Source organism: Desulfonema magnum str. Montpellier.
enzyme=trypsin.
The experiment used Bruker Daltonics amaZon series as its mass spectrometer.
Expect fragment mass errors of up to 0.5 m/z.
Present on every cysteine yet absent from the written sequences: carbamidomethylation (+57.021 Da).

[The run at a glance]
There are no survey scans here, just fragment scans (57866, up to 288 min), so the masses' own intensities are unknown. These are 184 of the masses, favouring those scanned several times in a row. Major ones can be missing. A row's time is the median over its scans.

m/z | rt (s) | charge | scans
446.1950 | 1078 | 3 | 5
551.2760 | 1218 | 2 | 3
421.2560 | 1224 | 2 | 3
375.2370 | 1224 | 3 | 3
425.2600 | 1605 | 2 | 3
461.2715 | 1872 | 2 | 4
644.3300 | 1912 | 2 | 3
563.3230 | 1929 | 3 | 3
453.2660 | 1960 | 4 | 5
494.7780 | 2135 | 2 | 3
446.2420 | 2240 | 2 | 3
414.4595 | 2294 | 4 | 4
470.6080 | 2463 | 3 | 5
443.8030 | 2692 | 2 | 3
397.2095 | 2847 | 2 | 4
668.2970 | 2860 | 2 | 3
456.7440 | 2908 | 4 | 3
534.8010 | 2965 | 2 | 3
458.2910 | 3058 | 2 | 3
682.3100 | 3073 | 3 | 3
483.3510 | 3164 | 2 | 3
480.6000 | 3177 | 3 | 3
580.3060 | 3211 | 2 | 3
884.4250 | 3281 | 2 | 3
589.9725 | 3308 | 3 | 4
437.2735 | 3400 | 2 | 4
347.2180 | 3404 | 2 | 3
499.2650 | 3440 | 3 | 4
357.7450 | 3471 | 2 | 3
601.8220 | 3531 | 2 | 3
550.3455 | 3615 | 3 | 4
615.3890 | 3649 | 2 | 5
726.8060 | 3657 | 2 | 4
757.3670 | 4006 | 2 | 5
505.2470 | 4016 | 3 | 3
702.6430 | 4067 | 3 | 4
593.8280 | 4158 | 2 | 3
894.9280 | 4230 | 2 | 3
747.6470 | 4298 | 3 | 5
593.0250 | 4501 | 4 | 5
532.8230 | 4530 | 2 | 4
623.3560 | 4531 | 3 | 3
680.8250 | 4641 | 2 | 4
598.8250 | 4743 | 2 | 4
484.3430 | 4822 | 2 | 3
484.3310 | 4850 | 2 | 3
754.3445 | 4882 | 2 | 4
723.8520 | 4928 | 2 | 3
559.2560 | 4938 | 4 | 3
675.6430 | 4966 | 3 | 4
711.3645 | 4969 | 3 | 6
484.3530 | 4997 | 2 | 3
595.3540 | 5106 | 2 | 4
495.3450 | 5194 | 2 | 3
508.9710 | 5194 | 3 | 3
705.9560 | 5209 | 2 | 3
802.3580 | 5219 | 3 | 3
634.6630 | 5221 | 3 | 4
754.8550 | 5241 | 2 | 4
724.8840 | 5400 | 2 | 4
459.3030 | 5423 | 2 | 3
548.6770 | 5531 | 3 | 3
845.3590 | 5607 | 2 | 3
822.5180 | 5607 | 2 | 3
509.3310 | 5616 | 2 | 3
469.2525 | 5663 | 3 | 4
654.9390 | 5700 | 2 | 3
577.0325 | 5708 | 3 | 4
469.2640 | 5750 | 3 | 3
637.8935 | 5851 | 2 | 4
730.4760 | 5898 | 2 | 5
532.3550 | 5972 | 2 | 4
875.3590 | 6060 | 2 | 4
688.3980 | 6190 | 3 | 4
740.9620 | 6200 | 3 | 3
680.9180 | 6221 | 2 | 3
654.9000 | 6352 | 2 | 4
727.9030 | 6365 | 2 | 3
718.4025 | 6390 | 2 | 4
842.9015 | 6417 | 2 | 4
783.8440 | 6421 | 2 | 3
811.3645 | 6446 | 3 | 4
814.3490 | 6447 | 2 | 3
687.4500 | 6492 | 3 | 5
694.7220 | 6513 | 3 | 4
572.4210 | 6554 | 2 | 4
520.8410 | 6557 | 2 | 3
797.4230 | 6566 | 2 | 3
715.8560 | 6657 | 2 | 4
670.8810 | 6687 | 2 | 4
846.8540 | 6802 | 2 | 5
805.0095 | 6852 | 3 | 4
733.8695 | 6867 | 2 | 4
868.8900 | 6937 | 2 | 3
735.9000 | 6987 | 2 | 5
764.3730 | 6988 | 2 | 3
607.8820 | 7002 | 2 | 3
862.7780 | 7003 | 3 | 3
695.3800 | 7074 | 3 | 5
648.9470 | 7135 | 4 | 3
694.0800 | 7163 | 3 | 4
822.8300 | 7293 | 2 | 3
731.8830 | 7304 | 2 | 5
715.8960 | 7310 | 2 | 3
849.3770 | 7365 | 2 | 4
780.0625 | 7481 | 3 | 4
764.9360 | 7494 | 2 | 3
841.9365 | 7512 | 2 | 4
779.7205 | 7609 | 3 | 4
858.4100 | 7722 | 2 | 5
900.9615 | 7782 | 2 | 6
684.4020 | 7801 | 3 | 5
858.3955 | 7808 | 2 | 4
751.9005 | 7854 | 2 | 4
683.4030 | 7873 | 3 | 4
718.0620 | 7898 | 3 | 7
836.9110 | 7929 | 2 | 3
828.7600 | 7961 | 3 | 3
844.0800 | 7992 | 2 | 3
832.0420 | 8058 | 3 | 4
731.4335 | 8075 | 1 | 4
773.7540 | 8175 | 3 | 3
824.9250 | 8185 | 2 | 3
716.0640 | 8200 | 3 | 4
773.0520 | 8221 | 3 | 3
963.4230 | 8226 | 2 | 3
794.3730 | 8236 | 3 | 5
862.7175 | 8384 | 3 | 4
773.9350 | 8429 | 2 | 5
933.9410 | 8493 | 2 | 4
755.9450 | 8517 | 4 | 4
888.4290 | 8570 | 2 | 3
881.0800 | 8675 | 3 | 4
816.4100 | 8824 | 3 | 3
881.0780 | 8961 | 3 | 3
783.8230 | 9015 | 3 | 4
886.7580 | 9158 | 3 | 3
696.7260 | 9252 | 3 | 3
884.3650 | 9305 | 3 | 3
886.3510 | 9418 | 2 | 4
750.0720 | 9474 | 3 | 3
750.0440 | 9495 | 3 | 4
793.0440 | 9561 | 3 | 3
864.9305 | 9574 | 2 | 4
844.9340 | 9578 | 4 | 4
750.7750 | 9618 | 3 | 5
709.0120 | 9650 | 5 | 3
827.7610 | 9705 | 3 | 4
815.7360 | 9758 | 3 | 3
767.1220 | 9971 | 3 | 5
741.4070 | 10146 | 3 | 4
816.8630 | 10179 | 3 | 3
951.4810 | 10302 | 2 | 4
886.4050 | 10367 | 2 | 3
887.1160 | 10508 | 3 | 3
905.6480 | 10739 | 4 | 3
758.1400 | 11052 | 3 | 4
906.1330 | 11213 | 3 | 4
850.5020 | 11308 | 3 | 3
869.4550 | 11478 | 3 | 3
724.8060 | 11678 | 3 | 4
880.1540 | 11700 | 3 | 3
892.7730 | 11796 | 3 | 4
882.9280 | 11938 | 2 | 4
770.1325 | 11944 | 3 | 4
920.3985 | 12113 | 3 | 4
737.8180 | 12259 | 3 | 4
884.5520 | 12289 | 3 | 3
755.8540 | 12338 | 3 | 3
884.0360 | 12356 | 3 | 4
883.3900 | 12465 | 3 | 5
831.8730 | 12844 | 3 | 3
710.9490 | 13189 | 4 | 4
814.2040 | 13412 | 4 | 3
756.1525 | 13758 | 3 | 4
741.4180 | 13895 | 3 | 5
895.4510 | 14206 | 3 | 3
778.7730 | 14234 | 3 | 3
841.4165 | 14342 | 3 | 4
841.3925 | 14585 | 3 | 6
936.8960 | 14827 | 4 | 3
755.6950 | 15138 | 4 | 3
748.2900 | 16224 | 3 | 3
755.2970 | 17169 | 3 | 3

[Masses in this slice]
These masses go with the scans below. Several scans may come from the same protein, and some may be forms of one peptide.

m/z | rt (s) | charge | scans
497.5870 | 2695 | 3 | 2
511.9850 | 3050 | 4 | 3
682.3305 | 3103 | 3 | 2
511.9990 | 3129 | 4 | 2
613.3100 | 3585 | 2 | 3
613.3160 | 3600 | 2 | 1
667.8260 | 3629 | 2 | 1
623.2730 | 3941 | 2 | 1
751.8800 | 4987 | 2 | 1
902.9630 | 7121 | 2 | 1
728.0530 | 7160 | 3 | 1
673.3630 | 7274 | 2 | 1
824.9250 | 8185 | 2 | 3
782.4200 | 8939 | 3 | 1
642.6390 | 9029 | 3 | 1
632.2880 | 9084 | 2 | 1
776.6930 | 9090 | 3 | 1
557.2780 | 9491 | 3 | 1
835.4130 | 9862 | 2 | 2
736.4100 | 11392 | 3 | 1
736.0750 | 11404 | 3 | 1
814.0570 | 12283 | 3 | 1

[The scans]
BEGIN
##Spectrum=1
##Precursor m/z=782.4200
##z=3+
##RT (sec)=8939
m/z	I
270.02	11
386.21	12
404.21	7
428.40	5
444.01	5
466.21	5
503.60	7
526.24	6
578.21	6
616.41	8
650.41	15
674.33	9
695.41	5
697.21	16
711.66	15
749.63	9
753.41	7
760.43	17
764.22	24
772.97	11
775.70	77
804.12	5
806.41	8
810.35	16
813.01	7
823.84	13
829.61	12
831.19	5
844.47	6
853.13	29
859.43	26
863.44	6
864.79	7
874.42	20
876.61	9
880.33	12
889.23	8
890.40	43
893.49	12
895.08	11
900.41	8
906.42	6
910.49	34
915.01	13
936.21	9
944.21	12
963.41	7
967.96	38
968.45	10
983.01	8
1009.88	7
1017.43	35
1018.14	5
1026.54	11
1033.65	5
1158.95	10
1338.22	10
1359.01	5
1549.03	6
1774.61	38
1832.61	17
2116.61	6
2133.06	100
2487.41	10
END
Peak identities:
270.02  y(4)^2
890.40  y(7) +PVR
503.60  y(8)^2 +D
697.21  y(11)^2 +NCI
753.41  y(12)^2 +L
810.35  y(13)^2 +L
910.49  y(15)^2 +NS
967.96  y(16)^2 +D
1017.43  y(17)^2 +V
2133.06  y(18) +V
711.66  y(18)^3
749.63  y(19)^3 +L
526.24  b(5)
1026.54  b(18)^2
844.47  y(14)-H2O^2
Peptide call: VLVVDNSLLNCIDPVREDFK
Assignment confidence: very high, 99%

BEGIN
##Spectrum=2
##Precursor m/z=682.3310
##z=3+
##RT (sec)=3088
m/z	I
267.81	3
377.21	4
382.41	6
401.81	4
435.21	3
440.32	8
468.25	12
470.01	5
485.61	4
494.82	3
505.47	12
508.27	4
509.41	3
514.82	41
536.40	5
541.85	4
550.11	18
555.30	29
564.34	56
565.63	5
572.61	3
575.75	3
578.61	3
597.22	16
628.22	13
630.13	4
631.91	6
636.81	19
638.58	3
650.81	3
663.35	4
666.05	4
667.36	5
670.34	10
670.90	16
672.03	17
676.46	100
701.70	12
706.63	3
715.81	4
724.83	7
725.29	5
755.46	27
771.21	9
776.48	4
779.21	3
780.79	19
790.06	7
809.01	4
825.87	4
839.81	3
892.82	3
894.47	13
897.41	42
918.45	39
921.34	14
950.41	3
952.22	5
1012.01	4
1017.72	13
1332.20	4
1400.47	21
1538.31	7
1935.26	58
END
Peak identities:
468.25  y(4)
597.22  y(5) +E
755.46  y(7) +AS
918.45  y(8) +Y
1017.72  y(9) +V
1400.47  y(12) +HDM
825.87  y(14)^2 +LH
894.47  y(15)^2 +H
508.27  b(5)
897.41  b(8) +HHD
514.82  b(9)^2 +M
564.34  b(10)^2 +V
724.83  b(13)^2 +YAS
839.81  b(15)^2 +ET
921.34  b(16)^2 +Y
667.36  y(6)-NH3
377.21  b(4)-H2O
555.30  b(10)-H2O^2
636.81  b(11)-H2O^2
715.81  b(13)-H2O^2
780.79  b(14)-H2O^2 or b(14)-NH3^2
676.46  parent-H2O^3
Peptide call: GTVHLHHDMVYASETYGK
Assignment confidence: very high, 99%

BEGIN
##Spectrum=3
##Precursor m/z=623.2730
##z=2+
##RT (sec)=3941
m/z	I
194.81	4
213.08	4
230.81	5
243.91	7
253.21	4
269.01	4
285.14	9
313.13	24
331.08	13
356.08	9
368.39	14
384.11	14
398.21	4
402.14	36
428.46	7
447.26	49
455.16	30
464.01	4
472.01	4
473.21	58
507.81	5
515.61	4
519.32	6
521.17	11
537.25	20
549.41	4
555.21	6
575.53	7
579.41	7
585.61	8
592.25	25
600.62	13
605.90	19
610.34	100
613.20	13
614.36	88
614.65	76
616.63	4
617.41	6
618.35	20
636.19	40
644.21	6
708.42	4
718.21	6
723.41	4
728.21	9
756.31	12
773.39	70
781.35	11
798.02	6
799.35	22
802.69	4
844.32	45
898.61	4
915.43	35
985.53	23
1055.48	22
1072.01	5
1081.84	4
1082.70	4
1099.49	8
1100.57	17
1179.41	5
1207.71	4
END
Peak identities:
447.26  y(3) +WNK
610.34  y(4) +Y
773.39  y(5) +Y
844.32  y(6) +A
915.43  y(7) +A
537.25  y(9)^2 +SA
331.08  b(4)
402.14  b(5) +A
473.21  b(6) +A
636.19  b(7) +Y
799.35  b(8) +Y
985.53  b(9) +W
1099.49  b(10) +N
592.25  y(4)-H2O
756.31  y(5)-NH3
1055.48  y(9)-H2O
313.13  b(4)-H2O
384.11  b(5)-H2O
455.16  b(6)-H2O
618.35  b(7)-H2O
781.35  b(8)-H2O
614.36  parent-H2O^2
Peptide call: GDSAAAYYWNK
Assignment confidence: very high, 99%

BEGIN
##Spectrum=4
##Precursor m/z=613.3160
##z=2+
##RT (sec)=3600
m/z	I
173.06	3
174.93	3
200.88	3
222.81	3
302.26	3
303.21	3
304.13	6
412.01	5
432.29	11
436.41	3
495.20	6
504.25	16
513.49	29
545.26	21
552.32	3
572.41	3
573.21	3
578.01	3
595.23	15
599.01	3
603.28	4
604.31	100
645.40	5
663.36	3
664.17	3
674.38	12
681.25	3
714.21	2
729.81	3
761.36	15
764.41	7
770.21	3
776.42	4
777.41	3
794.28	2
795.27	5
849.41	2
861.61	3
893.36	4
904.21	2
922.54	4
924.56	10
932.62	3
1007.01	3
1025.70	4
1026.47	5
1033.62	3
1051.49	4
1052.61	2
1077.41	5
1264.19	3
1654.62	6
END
Peak identities:
304.13  y(2) +ER
432.29  y(3) +Q
545.26  y(4) +I
674.38  y(5) +E
761.36  y(6) +S
924.56  y(7) +Y
1025.70  y(8) +T
513.49  y(8)^2
302.26  b(3) +SLT
552.32  b(5) +YS
681.25  b(6) +E
794.28  b(7) +I
922.54  b(8) +Q
1051.49  b(9) +E
504.25  y(8)-H2O^2
663.36  b(6)-H2O
776.42  b(7)-H2O
1033.62  b(9)-H2O
173.06  a(2)
604.31  parent-H2O^2
777.41  b(7)-H2O iso1
1052.61  b(9) iso1
Peptide call: SLTYSEIQER
Assignment confidence: very high, 99%

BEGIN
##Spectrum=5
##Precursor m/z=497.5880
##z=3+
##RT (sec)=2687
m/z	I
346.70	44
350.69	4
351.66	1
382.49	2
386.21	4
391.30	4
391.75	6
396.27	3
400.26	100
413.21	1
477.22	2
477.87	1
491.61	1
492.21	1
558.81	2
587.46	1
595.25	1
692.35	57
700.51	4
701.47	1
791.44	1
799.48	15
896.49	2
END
Peak identities:
692.35  y(6)
346.70  y(6)^2
791.44  y(7) +V
396.27  y(7)^2
700.51  b(7)
350.69  b(7)^2
799.48  b(8) +V
400.26  b(8)^2
896.49  b(9) +P
391.30  b(8)-H2O^2
701.47  b(7) iso1
Peptide call: RGSTGQIVPGYEAR
Assignment confidence: high, 90%

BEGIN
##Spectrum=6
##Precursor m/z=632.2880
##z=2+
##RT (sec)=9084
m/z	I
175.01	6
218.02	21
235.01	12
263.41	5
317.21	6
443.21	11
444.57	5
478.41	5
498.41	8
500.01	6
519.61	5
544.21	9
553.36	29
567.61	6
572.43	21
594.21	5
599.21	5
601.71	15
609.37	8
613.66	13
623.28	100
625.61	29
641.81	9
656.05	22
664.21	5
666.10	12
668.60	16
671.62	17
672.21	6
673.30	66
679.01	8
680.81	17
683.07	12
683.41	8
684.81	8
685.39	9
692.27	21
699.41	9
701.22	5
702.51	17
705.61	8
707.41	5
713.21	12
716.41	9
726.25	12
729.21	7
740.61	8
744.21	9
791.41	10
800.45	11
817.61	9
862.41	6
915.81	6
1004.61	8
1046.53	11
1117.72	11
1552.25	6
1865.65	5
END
Peak identities: no ion series assigned
Peptide call: no confident match

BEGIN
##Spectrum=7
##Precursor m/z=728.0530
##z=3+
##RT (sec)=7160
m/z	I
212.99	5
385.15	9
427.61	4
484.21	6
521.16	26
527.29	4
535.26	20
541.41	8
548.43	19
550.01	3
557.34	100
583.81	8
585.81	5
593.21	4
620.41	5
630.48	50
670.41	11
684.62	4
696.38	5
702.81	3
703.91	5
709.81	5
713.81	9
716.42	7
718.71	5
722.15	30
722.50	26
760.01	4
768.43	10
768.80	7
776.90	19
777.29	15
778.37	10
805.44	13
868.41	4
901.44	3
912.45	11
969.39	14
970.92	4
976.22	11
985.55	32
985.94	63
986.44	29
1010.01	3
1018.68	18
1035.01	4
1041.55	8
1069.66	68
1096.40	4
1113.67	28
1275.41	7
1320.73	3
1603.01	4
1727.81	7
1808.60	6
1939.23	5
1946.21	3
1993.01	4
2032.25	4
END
Peak identities:
630.48  y(6)
901.44  y(9) +GDV
1113.67  y(11) +PD
557.34  y(11)^2
985.94  y(18)^2
1035.01  y(19)^2 +V
1069.66  b(9)
535.26  b(9)^2
583.81  b(10)^2 +P
776.90  b(14)^2
805.44  b(15)^2 +G
912.45  b(17)^2 +TL
969.39  b(18)^2 +L
1018.68  b(19)^2 +V
548.43  y(11)-H2O^2
1320.73  b(12)-H2O
1041.55  a(9)
722.15  parent-H2O^3
Peptide call: IVDENFHDVPDGDVGTLLVK
Assignment confidence: very high, 99%

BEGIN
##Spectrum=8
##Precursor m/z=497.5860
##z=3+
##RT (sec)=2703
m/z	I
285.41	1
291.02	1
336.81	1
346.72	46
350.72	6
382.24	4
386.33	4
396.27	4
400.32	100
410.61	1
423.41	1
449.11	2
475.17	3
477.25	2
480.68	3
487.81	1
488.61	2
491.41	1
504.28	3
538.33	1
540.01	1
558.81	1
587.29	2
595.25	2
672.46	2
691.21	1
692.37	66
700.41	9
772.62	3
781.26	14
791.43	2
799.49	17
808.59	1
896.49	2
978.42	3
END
The same precursor as scan 5 and at about the same time. Recurring here: that scan's b(7)^2, b(8), b(8)^2, b(9), y(6), y(6)^2, y(7) and y(7)^2.
Peak identities:
692.37  y(6)
346.72  y(6)^2
791.43  y(7) +V
396.27  y(7)^2
587.29  b(6)
700.41  b(7) +I
350.72  b(7)^2
799.49  b(8) +V
400.32  b(8)^2
896.49  b(9) +P
Peptide call: RGSTGQIVPGYEAR
Assignment confidence: high, 90%

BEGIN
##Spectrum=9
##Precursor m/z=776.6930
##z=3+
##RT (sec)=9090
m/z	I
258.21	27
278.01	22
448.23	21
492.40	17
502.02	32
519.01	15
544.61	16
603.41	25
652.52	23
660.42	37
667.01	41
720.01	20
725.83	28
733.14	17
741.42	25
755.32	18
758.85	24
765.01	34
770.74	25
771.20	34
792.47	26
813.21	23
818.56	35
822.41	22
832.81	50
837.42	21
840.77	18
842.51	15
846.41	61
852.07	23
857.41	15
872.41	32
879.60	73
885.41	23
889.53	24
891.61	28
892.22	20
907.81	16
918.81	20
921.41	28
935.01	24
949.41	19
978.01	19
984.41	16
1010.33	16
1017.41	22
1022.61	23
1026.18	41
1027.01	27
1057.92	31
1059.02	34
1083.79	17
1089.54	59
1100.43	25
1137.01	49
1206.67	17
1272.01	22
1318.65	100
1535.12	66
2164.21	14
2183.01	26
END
Peak identities:
278.01  y(2) +MK
492.40  y(4) +DV
792.47  y(7) +DNA
1010.33  y(9) +MS
1057.92  y(19)^2
1318.65  b(12)
1026.18  b(19)^2
1017.41  b(19)-H2O^2
258.21  a(3)
603.41  b(6) or b(11)^2
725.83  y(13)^2 or b(13)^2
879.60  y(8) or b(8)
771.20  parent-H2O^3
Peptide call: TIAETSEFNLVLMSDNADVMK
Assignment confidence: high, 90%

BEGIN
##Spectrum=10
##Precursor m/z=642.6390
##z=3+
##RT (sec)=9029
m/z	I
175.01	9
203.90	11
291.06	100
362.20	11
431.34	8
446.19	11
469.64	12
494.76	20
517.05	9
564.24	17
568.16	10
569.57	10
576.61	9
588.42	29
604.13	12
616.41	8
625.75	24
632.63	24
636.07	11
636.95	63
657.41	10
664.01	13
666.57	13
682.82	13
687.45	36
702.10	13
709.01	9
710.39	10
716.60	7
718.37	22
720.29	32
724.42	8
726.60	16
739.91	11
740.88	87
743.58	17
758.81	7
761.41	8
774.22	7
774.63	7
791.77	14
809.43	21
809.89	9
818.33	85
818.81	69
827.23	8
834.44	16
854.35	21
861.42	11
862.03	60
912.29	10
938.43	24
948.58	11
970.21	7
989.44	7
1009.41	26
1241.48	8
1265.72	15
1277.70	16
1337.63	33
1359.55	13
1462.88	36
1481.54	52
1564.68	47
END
Peak identities:
291.06  y(3) +SGK
362.20  y(4) +A
720.29  y(7) +MNL
938.43  y(9) +FA
469.64  y(9)^2
1009.41  y(10) +A
740.88  y(14)^2
446.19  b(4)
494.76  b(9)^2
568.16  b(10)^2 +F
604.13  b(11)^2 +A
1337.63  b(12) +M
726.60  b(13)^2 +N
1564.68  b(14) +L
818.33  b(15)^2 +A
862.03  b(16)^2 +S
970.21  b(9)-H2O
809.43  b(15)-H2O^2
636.95  parent-H2O^3
Peptide call: ECGVPTCLAFAMNLASGK
Assignment confidence: very high, 99%

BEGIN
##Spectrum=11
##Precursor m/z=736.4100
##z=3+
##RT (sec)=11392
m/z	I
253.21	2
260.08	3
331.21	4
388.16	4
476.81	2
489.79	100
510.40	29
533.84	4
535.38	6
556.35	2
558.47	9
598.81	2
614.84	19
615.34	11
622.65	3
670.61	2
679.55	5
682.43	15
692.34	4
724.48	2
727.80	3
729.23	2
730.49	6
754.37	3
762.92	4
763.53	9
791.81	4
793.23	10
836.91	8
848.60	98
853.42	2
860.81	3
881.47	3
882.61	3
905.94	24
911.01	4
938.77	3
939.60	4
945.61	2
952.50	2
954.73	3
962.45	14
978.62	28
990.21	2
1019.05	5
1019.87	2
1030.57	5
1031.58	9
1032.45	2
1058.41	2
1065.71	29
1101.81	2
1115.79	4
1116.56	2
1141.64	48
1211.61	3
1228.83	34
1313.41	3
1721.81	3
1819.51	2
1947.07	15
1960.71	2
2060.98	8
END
Peak identities:
331.21  y(3) +AIK
388.16  y(4) +G
535.38  y(5) +F
682.43  y(6) +F
881.47  y(8) +QA
978.62  y(9) +P
489.79  y(9)^2
1141.64  y(10) +Y
692.34  y(12)^2 +EI
848.60  y(15)^2 +PDT
905.94  y(16)^2 +L
962.45  y(17)^2 +L
1019.05  y(18)^2 +L
510.40  b(5)
952.50  b(9)
1065.71  b(10) +I
1228.83  b(11) +Y
614.84  b(11)^2
762.92  b(14)^2 +PQA
836.91  b(15)^2 +F
938.77  b(17)^2 +FG
1947.07  b(18) +A
1030.57  b(19)^2 +I
Peptide call: VALLLPDTEIYPQAFFGAIK as its M+1 isotope
Assignment confidence: very high, 99%

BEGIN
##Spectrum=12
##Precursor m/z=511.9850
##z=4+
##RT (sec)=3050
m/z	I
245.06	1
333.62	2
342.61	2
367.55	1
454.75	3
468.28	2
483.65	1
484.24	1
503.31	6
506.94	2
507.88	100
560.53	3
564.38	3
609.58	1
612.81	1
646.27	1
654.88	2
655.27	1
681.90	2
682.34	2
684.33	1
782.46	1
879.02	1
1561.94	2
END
Peak identities:
468.28  y(4)
684.33  y(6) +SE
782.46  b(7)
564.38  b(10)^2 +DMV
454.75  b(12)^3 +YA
560.53  b(15)^3 +SET
507.88  parent-H2O^4
Peptide call: GTVHLHHDMVYASETYGK
Assignment confidence: high, 90%

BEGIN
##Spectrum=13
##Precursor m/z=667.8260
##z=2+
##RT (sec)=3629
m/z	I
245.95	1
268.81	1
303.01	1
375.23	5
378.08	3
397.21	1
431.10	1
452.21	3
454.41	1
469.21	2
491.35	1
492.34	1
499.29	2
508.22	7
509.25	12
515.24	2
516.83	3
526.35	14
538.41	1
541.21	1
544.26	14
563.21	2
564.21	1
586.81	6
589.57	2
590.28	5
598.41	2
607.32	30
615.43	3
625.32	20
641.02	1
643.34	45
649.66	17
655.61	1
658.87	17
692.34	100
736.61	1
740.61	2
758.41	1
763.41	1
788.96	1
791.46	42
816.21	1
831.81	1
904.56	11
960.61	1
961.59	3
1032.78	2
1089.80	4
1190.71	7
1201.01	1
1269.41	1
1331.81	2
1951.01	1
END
Against scan 8, the neutral mass is about 156.10 Da lighter. Recurring here: scan 8's y(6) and y(7). Moved by the same mass: scan 8's b(7) to 544.26 (b(6) here), b(8) to 643.34 (b(7) here).
Peak identities:
375.23  y(3) +EAR
692.34  y(6) +PGY
791.46  y(7) +V
904.56  y(8) +I
516.83  y(9)^2 +Q
1190.71  y(11) +TG
544.26  b(6)
643.34  b(7) +V
586.81  y(11)-H2O^2
526.35  b(6)-H2O
625.32  b(7)-H2O
615.43  a(7)
658.87  parent-H2O^2
Peptide call: GSTGQIVPGYEAR
Assignment confidence: very high, 99%

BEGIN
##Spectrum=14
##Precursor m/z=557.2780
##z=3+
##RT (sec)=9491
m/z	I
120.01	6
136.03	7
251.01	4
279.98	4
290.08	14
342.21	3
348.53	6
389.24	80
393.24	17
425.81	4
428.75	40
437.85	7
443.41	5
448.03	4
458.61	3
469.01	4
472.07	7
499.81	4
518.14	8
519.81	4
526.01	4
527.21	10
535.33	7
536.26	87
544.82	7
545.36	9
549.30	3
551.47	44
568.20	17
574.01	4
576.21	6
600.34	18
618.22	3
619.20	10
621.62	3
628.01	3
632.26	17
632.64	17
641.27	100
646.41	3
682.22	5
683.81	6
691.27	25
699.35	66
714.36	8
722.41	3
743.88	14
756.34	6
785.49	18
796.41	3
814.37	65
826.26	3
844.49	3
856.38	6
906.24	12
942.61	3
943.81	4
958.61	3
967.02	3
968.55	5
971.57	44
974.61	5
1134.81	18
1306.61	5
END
Peak identities:
290.08  y(2) +DR
389.24  y(3) +V
536.26  y(4) +F
699.35  y(5) +Y
814.37  y(6) +D
443.41  y(7)^2 +A
600.34  b(5)
714.36  b(6) +N
785.49  b(7) +A
393.24  b(7)^2
856.38  b(8) +A
428.75  b(8)^2
971.57  b(9) +D
568.20  b(10)^2 +Y
641.27  b(11)^2 +F
691.27  b(12)^2 +V
796.41  y(6)-H2O
632.64  b(11)-H2O^2
527.21  y(9)-NH3^2 or y(9)-H2O^2
551.47  parent-H2O^3
120.01  Imm-F
136.03  Imm-Y
Peptide call: LPEIFNAADYFVDR
Assignment confidence: very high, 99%

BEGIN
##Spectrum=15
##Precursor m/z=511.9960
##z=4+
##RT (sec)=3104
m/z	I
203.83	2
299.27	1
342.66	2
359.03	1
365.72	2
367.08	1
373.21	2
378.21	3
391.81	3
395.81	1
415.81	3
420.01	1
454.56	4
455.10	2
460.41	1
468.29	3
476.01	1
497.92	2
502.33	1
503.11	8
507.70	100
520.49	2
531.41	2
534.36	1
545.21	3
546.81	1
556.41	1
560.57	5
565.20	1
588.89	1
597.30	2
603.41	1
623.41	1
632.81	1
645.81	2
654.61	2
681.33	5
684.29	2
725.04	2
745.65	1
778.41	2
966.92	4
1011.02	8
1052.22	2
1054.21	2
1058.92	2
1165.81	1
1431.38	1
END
The same precursor as scan 12. The peaks in common include scan 12's b(12)^3, b(15)^3, y(4) and y(6).
Peak identities:
468.29  y(4)
684.29  y(6) +SE
342.66  y(6)^2
391.81  b(7)^2
681.33  b(12)^2
454.56  b(12)^3
560.57  b(15)^3 +SET
507.70  parent-H2O^4
Peptide call: GTVHLHHDMVYASETYGK
Assignment confidence: high, 90%

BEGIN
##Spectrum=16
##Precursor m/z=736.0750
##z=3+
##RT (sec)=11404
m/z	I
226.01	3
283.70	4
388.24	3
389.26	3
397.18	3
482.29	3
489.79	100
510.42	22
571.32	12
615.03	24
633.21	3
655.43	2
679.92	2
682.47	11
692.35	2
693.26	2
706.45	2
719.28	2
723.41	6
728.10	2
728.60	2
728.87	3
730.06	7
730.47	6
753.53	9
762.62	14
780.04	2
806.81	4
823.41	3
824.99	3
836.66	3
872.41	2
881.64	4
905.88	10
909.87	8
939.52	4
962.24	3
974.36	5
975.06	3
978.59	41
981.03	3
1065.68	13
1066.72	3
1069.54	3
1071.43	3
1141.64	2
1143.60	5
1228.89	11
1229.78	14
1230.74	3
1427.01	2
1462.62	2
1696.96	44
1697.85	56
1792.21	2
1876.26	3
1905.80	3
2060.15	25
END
Peak identities:
388.24  y(4)
682.47  y(6) +FF
753.53  y(7) +A
881.64  y(8) +Q
978.59  y(9) +P
489.79  y(9)^2
1141.64  y(10) +Y
571.32  y(10)^2
692.35  y(12)^2 +EI
1696.96  y(15) +PDT
905.88  y(16)^2 +L
962.24  y(17)^2 +L
510.42  b(5)
823.41  b(8) +PDT
1065.68  b(10) +EI
1228.89  b(11) +Y
615.03  b(11)^2
836.66  b(15)^2
974.36  b(18)^2 +FGA
2060.15  b(19) +I
1066.72  b(10) iso1
1697.85  y(15) iso1
Peptide call: VALLLPDTEIYPQAFFGAIK
Assignment confidence: very high, 99%

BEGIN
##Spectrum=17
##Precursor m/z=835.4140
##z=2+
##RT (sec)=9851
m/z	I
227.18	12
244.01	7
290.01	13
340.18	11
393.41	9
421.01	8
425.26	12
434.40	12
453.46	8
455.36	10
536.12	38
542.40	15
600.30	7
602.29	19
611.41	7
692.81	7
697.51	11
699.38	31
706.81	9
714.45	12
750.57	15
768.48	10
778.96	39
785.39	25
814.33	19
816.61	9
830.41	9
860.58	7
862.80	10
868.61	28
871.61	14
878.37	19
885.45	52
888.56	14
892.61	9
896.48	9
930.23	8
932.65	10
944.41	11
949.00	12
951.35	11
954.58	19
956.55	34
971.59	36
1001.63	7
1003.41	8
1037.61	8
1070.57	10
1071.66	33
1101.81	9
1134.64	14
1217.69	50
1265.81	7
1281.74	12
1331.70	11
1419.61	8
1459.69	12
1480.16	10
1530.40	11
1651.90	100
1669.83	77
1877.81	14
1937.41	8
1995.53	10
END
Same neutral mass as scan 14, at another charge, but 6 min later. Recurring here: scan 14's b(5), b(6), b(7), b(9), y(2), y(5) and y(6).
Peak identities:
290.01  y(2) +DR
699.38  y(5) +YFV
814.33  y(6) +D
885.45  y(7) +A
956.55  y(8) +A
1070.57  y(9) +N
1217.69  y(10) +F
1459.69  y(12) +EI
778.96  y(13)^2 +P
340.18  b(3) +LPE
453.46  b(4) +I
600.30  b(5) +F
714.45  b(6) +N
785.39  b(7) +A
971.59  b(9) +AD
1134.64  b(10) +Y
1281.74  b(11) +F
434.40  y(7)-H2O^2
697.51  b(6)-NH3
768.48  b(7)-NH3
954.58  b(9)-NH3
425.26  a(4)
536.12  y(4) or y(9)^2
Peptide call: LPEIFNAADYFVDR
Assignment confidence: very high, 99%

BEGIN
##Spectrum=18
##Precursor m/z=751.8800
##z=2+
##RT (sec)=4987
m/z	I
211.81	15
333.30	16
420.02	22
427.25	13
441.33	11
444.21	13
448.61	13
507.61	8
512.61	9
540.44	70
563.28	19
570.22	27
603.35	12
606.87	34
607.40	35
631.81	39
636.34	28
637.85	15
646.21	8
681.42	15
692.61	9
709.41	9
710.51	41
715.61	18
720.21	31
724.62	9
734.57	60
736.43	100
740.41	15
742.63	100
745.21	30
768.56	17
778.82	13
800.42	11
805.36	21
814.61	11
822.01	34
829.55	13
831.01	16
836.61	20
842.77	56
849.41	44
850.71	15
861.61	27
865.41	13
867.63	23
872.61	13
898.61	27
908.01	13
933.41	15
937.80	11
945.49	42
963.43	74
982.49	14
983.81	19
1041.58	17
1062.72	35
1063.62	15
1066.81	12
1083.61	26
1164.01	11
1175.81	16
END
Peak identities:
333.30  y(3) +EGK
420.02  y(4) +S
636.34  y(6) +DT
849.41  y(8) +NV
963.43  y(9) +N
1062.72  y(10) +V
1175.81  y(11) +L
637.85  y(12)^2 +V
441.33  b(4)
540.44  b(5) +V
768.56  b(7) +NN
867.63  b(8) +V
982.49  b(9) +D
1083.61  b(10) +T
742.63  parent-H2O^2
1063.62  y(10) iso1
Peptide call: IDVLVNNVDTSEGK
Assignment confidence: very high, 99%

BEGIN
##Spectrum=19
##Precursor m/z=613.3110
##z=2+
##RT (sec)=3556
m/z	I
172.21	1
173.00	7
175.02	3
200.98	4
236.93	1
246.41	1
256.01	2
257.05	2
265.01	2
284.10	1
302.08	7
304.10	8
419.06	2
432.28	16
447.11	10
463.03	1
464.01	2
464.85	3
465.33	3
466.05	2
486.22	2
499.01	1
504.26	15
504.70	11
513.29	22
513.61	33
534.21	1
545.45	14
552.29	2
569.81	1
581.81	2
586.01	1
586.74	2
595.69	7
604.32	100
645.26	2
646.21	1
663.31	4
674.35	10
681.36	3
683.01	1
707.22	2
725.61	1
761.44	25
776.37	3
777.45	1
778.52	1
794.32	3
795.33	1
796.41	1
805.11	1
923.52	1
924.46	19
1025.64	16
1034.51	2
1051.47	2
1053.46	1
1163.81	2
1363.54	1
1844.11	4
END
Same precursor as scan 4. Recurring here: that scan's y(2), y(3), y(4), y(5), y(6), y(7), y(8) and y(8)^2.
Peak identities:
175.02  y(1) +R
304.10  y(2) +E
432.28  y(3) +Q
545.45  y(4) +I
674.35  y(5) +E
761.44  y(6) +S
924.46  y(7) +Y
1025.64  y(8) +T
513.61  y(8)^2
200.98  b(2) +SL
302.08  b(3) +T
465.33  b(4) +Y
552.29  b(5) +S
681.36  b(6) +E
794.32  b(7) +I
1051.47  b(9) +QE
504.26  y(8)-H2O^2
447.11  b(4)-H2O
663.31  b(6)-H2O
776.37  b(7)-H2O
173.00  a(2)
604.32  parent-H2O^2
777.45  b(7)-H2O iso1
795.33  b(7) iso1
Peptide call: SLTYSEIQER
Assignment confidence: very high, 99%

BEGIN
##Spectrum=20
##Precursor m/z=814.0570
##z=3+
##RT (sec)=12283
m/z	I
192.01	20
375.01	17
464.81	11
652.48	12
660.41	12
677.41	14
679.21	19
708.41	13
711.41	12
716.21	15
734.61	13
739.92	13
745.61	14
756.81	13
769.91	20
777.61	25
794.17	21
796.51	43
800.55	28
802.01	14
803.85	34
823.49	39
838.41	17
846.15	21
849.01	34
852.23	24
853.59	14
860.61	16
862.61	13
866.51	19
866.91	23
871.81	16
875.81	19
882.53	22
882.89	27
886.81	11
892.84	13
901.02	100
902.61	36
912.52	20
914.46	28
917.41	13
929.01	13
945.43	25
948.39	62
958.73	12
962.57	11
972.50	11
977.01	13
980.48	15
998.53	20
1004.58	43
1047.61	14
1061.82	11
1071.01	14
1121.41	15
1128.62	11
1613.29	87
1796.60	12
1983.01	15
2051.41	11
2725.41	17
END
Peak identities:
652.48  y(5)
902.61  y(7) +HI
711.41  y(12)^2
739.92  y(13)^2 +G
796.51  y(14)^2 +I
882.89  y(16)^2 +DG
948.39  y(17)^2 +M
1004.58  y(18)^2 +I
1061.82  y(19)^2 +D
708.41  y(19)^3
677.41  b(6)
962.57  b(9) +DGI
734.61  b(14)^2
769.91  b(15)^2 +A
838.41  b(16)^2 +H
Peptide call: FGLDIMDGIGSTEMAHIYISNR
Assignment confidence: high, 90%

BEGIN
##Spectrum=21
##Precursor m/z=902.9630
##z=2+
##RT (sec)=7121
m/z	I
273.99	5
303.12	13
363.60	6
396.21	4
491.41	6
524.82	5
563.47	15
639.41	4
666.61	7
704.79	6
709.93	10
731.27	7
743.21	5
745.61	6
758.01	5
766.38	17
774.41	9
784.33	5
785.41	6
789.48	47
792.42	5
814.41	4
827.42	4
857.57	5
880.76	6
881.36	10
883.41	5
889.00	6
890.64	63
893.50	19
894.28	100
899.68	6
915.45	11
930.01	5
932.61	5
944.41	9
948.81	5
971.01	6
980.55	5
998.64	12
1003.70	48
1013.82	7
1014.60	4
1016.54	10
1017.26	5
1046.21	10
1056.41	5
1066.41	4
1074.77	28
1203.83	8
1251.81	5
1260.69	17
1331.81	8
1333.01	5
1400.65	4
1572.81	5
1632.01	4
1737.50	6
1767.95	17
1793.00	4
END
Peak identities:
303.12  y(2) +KR
563.47  y(4) +IF
789.48  y(6) +PE
890.64  y(7) +T
1003.70  y(8) +L
1074.77  y(9) +A
1203.83  y(10) +E
1260.69  y(11) +G
1331.81  y(12) +A
666.61  y(12)^2
709.93  y(13)^2 +S
766.38  y(14)^2 +I
273.99  b(2) +LC
731.27  b(7)
915.45  b(9) +AL
1016.54  b(10) +T
1400.65  y(13)-H2O
784.33  b(8)-H2O
998.64  b(10)-H2O
774.41  a(8)
894.28  parent-H2O^2
1333.01  y(12) iso1
Peptide call: LCISAGEALTPEIFKR
Assignment confidence: very high, 99%

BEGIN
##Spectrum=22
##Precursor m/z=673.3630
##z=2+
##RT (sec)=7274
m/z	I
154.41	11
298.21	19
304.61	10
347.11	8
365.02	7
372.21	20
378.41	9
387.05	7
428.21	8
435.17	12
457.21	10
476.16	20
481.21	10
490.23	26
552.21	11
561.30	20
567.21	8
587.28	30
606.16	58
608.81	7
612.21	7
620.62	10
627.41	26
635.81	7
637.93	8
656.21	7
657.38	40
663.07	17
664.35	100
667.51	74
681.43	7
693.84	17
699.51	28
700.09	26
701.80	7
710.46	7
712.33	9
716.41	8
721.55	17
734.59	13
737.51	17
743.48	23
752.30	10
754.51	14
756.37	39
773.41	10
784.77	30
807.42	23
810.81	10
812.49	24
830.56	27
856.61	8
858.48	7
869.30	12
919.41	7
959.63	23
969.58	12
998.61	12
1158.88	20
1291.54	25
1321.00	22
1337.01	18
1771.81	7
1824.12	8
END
Peak identities:
490.23  y(4)
561.30  y(5) +A
773.41  y(7) +LV
830.56  y(8) +G
959.63  y(9) +E
637.93  y(12)^2 +DSI
387.05  b(4)
856.61  b(9)
969.58  b(10) +L
756.37  y(7)-NH3
378.41  y(7)-H2O^2
812.49  y(8)-H2O
664.35  parent-H2O^2
Peptide call: ADSIEGLVALTEK
Assignment confidence: very high, 98%

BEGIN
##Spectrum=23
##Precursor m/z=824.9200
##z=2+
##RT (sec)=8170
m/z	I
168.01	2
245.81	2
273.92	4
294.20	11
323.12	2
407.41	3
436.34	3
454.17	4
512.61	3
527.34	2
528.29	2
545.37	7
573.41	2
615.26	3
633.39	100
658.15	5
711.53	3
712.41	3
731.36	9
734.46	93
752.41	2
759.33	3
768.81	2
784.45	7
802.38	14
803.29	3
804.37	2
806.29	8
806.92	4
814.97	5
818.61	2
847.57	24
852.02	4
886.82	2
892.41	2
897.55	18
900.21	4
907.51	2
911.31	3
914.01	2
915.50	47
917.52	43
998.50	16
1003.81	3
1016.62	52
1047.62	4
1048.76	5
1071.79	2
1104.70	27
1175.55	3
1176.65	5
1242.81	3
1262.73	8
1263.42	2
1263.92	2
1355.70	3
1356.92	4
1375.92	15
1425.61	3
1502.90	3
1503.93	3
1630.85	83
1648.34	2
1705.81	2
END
Against scan 21, the neutral mass is about 156.09 Da lighter. Recurring here: that scan's b(7), b(9) and b(10). Shifted by that mass: that scan's y(4) to 407.41 (y(3) here), y(6) to 633.39 (y(5) here), y(7) to 734.46 (y(6) here), y(8) to 847.57 (y(7) here), y(10) to 1047.62 (y(9) here).
Peak identities:
294.20  y(2) +FK
407.41  y(3) +I
633.39  y(5) +PE
734.46  y(6) +T
847.57  y(7) +L
1047.62  y(9) +EA
1104.70  y(10) +G
1175.55  y(11) +A
1262.73  y(12) +S
1375.92  y(13) +I
545.37  b(5)
731.36  b(7) +GE
802.38  b(8) +A
915.50  b(9) +L
1016.62  b(10) +T
1355.70  b(13) +PEI
1502.90  b(14) +F
527.34  b(5)-H2O
528.29  b(5)-NH3
784.45  b(8)-H2O
897.55  b(9)-H2O
998.50  b(10)-H2O
803.29  b(8) iso1
1503.93  b(14) iso1
Peptide call: LCISAGEALTPEIFK
Assignment confidence: very high, 99%

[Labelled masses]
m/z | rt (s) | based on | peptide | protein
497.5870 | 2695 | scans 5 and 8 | RGSTGQIVPGYEAR | bclA
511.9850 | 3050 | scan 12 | GTVHLHHDMVYASETYGK | bclA
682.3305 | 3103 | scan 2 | GTVHLHHDMVYASETYGK | bclA
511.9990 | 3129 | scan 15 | GTVHLHHDMVYASETYGK | bclA
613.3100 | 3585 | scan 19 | SLTYSEIQER | bclA
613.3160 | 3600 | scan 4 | SLTYSEIQER | bclA
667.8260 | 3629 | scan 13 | GSTGQIVPGYEAR | bclA
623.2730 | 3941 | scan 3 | GDSAAAYYWNK | bclA
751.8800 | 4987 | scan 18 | IDVLVNNVDTSEGK | bhsC
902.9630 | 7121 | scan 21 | LCISAGEALTPEIFKR | bclA
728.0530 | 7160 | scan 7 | IVDENFHDVPDGDVGTLLVK | bclA
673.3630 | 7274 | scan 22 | ADSIEGLVALTEK | cdhE
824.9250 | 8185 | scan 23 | LCISAGEALTPEIFK | bclA
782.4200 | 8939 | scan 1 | VLVVDNSLLNCIDPVREDFK | bclA
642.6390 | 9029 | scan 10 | ECGVPTCLAFAMNLASGK | cdhE
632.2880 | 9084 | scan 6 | unlabelled | -
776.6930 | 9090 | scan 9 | TIAETSEFNLVLMSDNADVMK | cdhE
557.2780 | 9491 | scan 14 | LPEIFNAADYFVDR | bclA
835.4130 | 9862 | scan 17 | LPEIFNAADYFVDR | bclA
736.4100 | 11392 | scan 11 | VALLLPDTEIYPQAFFGAIK as its M+1 isotope | bclA
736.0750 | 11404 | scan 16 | VALLLPDTEIYPQAFFGAIK | bclA
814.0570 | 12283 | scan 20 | FGLDIMDGIGSTEMAHIYISNR | bclA

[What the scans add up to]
- Scans 1, 2, 3, 4, 5, 7, 8, 11, 12, 13, 14, 15, 16, 17, 19, 20, 21 and 23: 12 peptides of Benzoate-CoA ligase (bclA, A0A975BKL5). These scans cover residues 7-20, 38-47, 66-85, 113-132, 187-204, 287-302, 307-328 and 334-378 of its 515 residues.
- Scans 9, 10 and 22: 3 peptides of Acetyl-CoA decarbonylase/synthase complex, subunit gamma (cdhE, A0A975BHJ2). These scans cover residues 19-36, 149-169 and 208-220 of its 446 residues.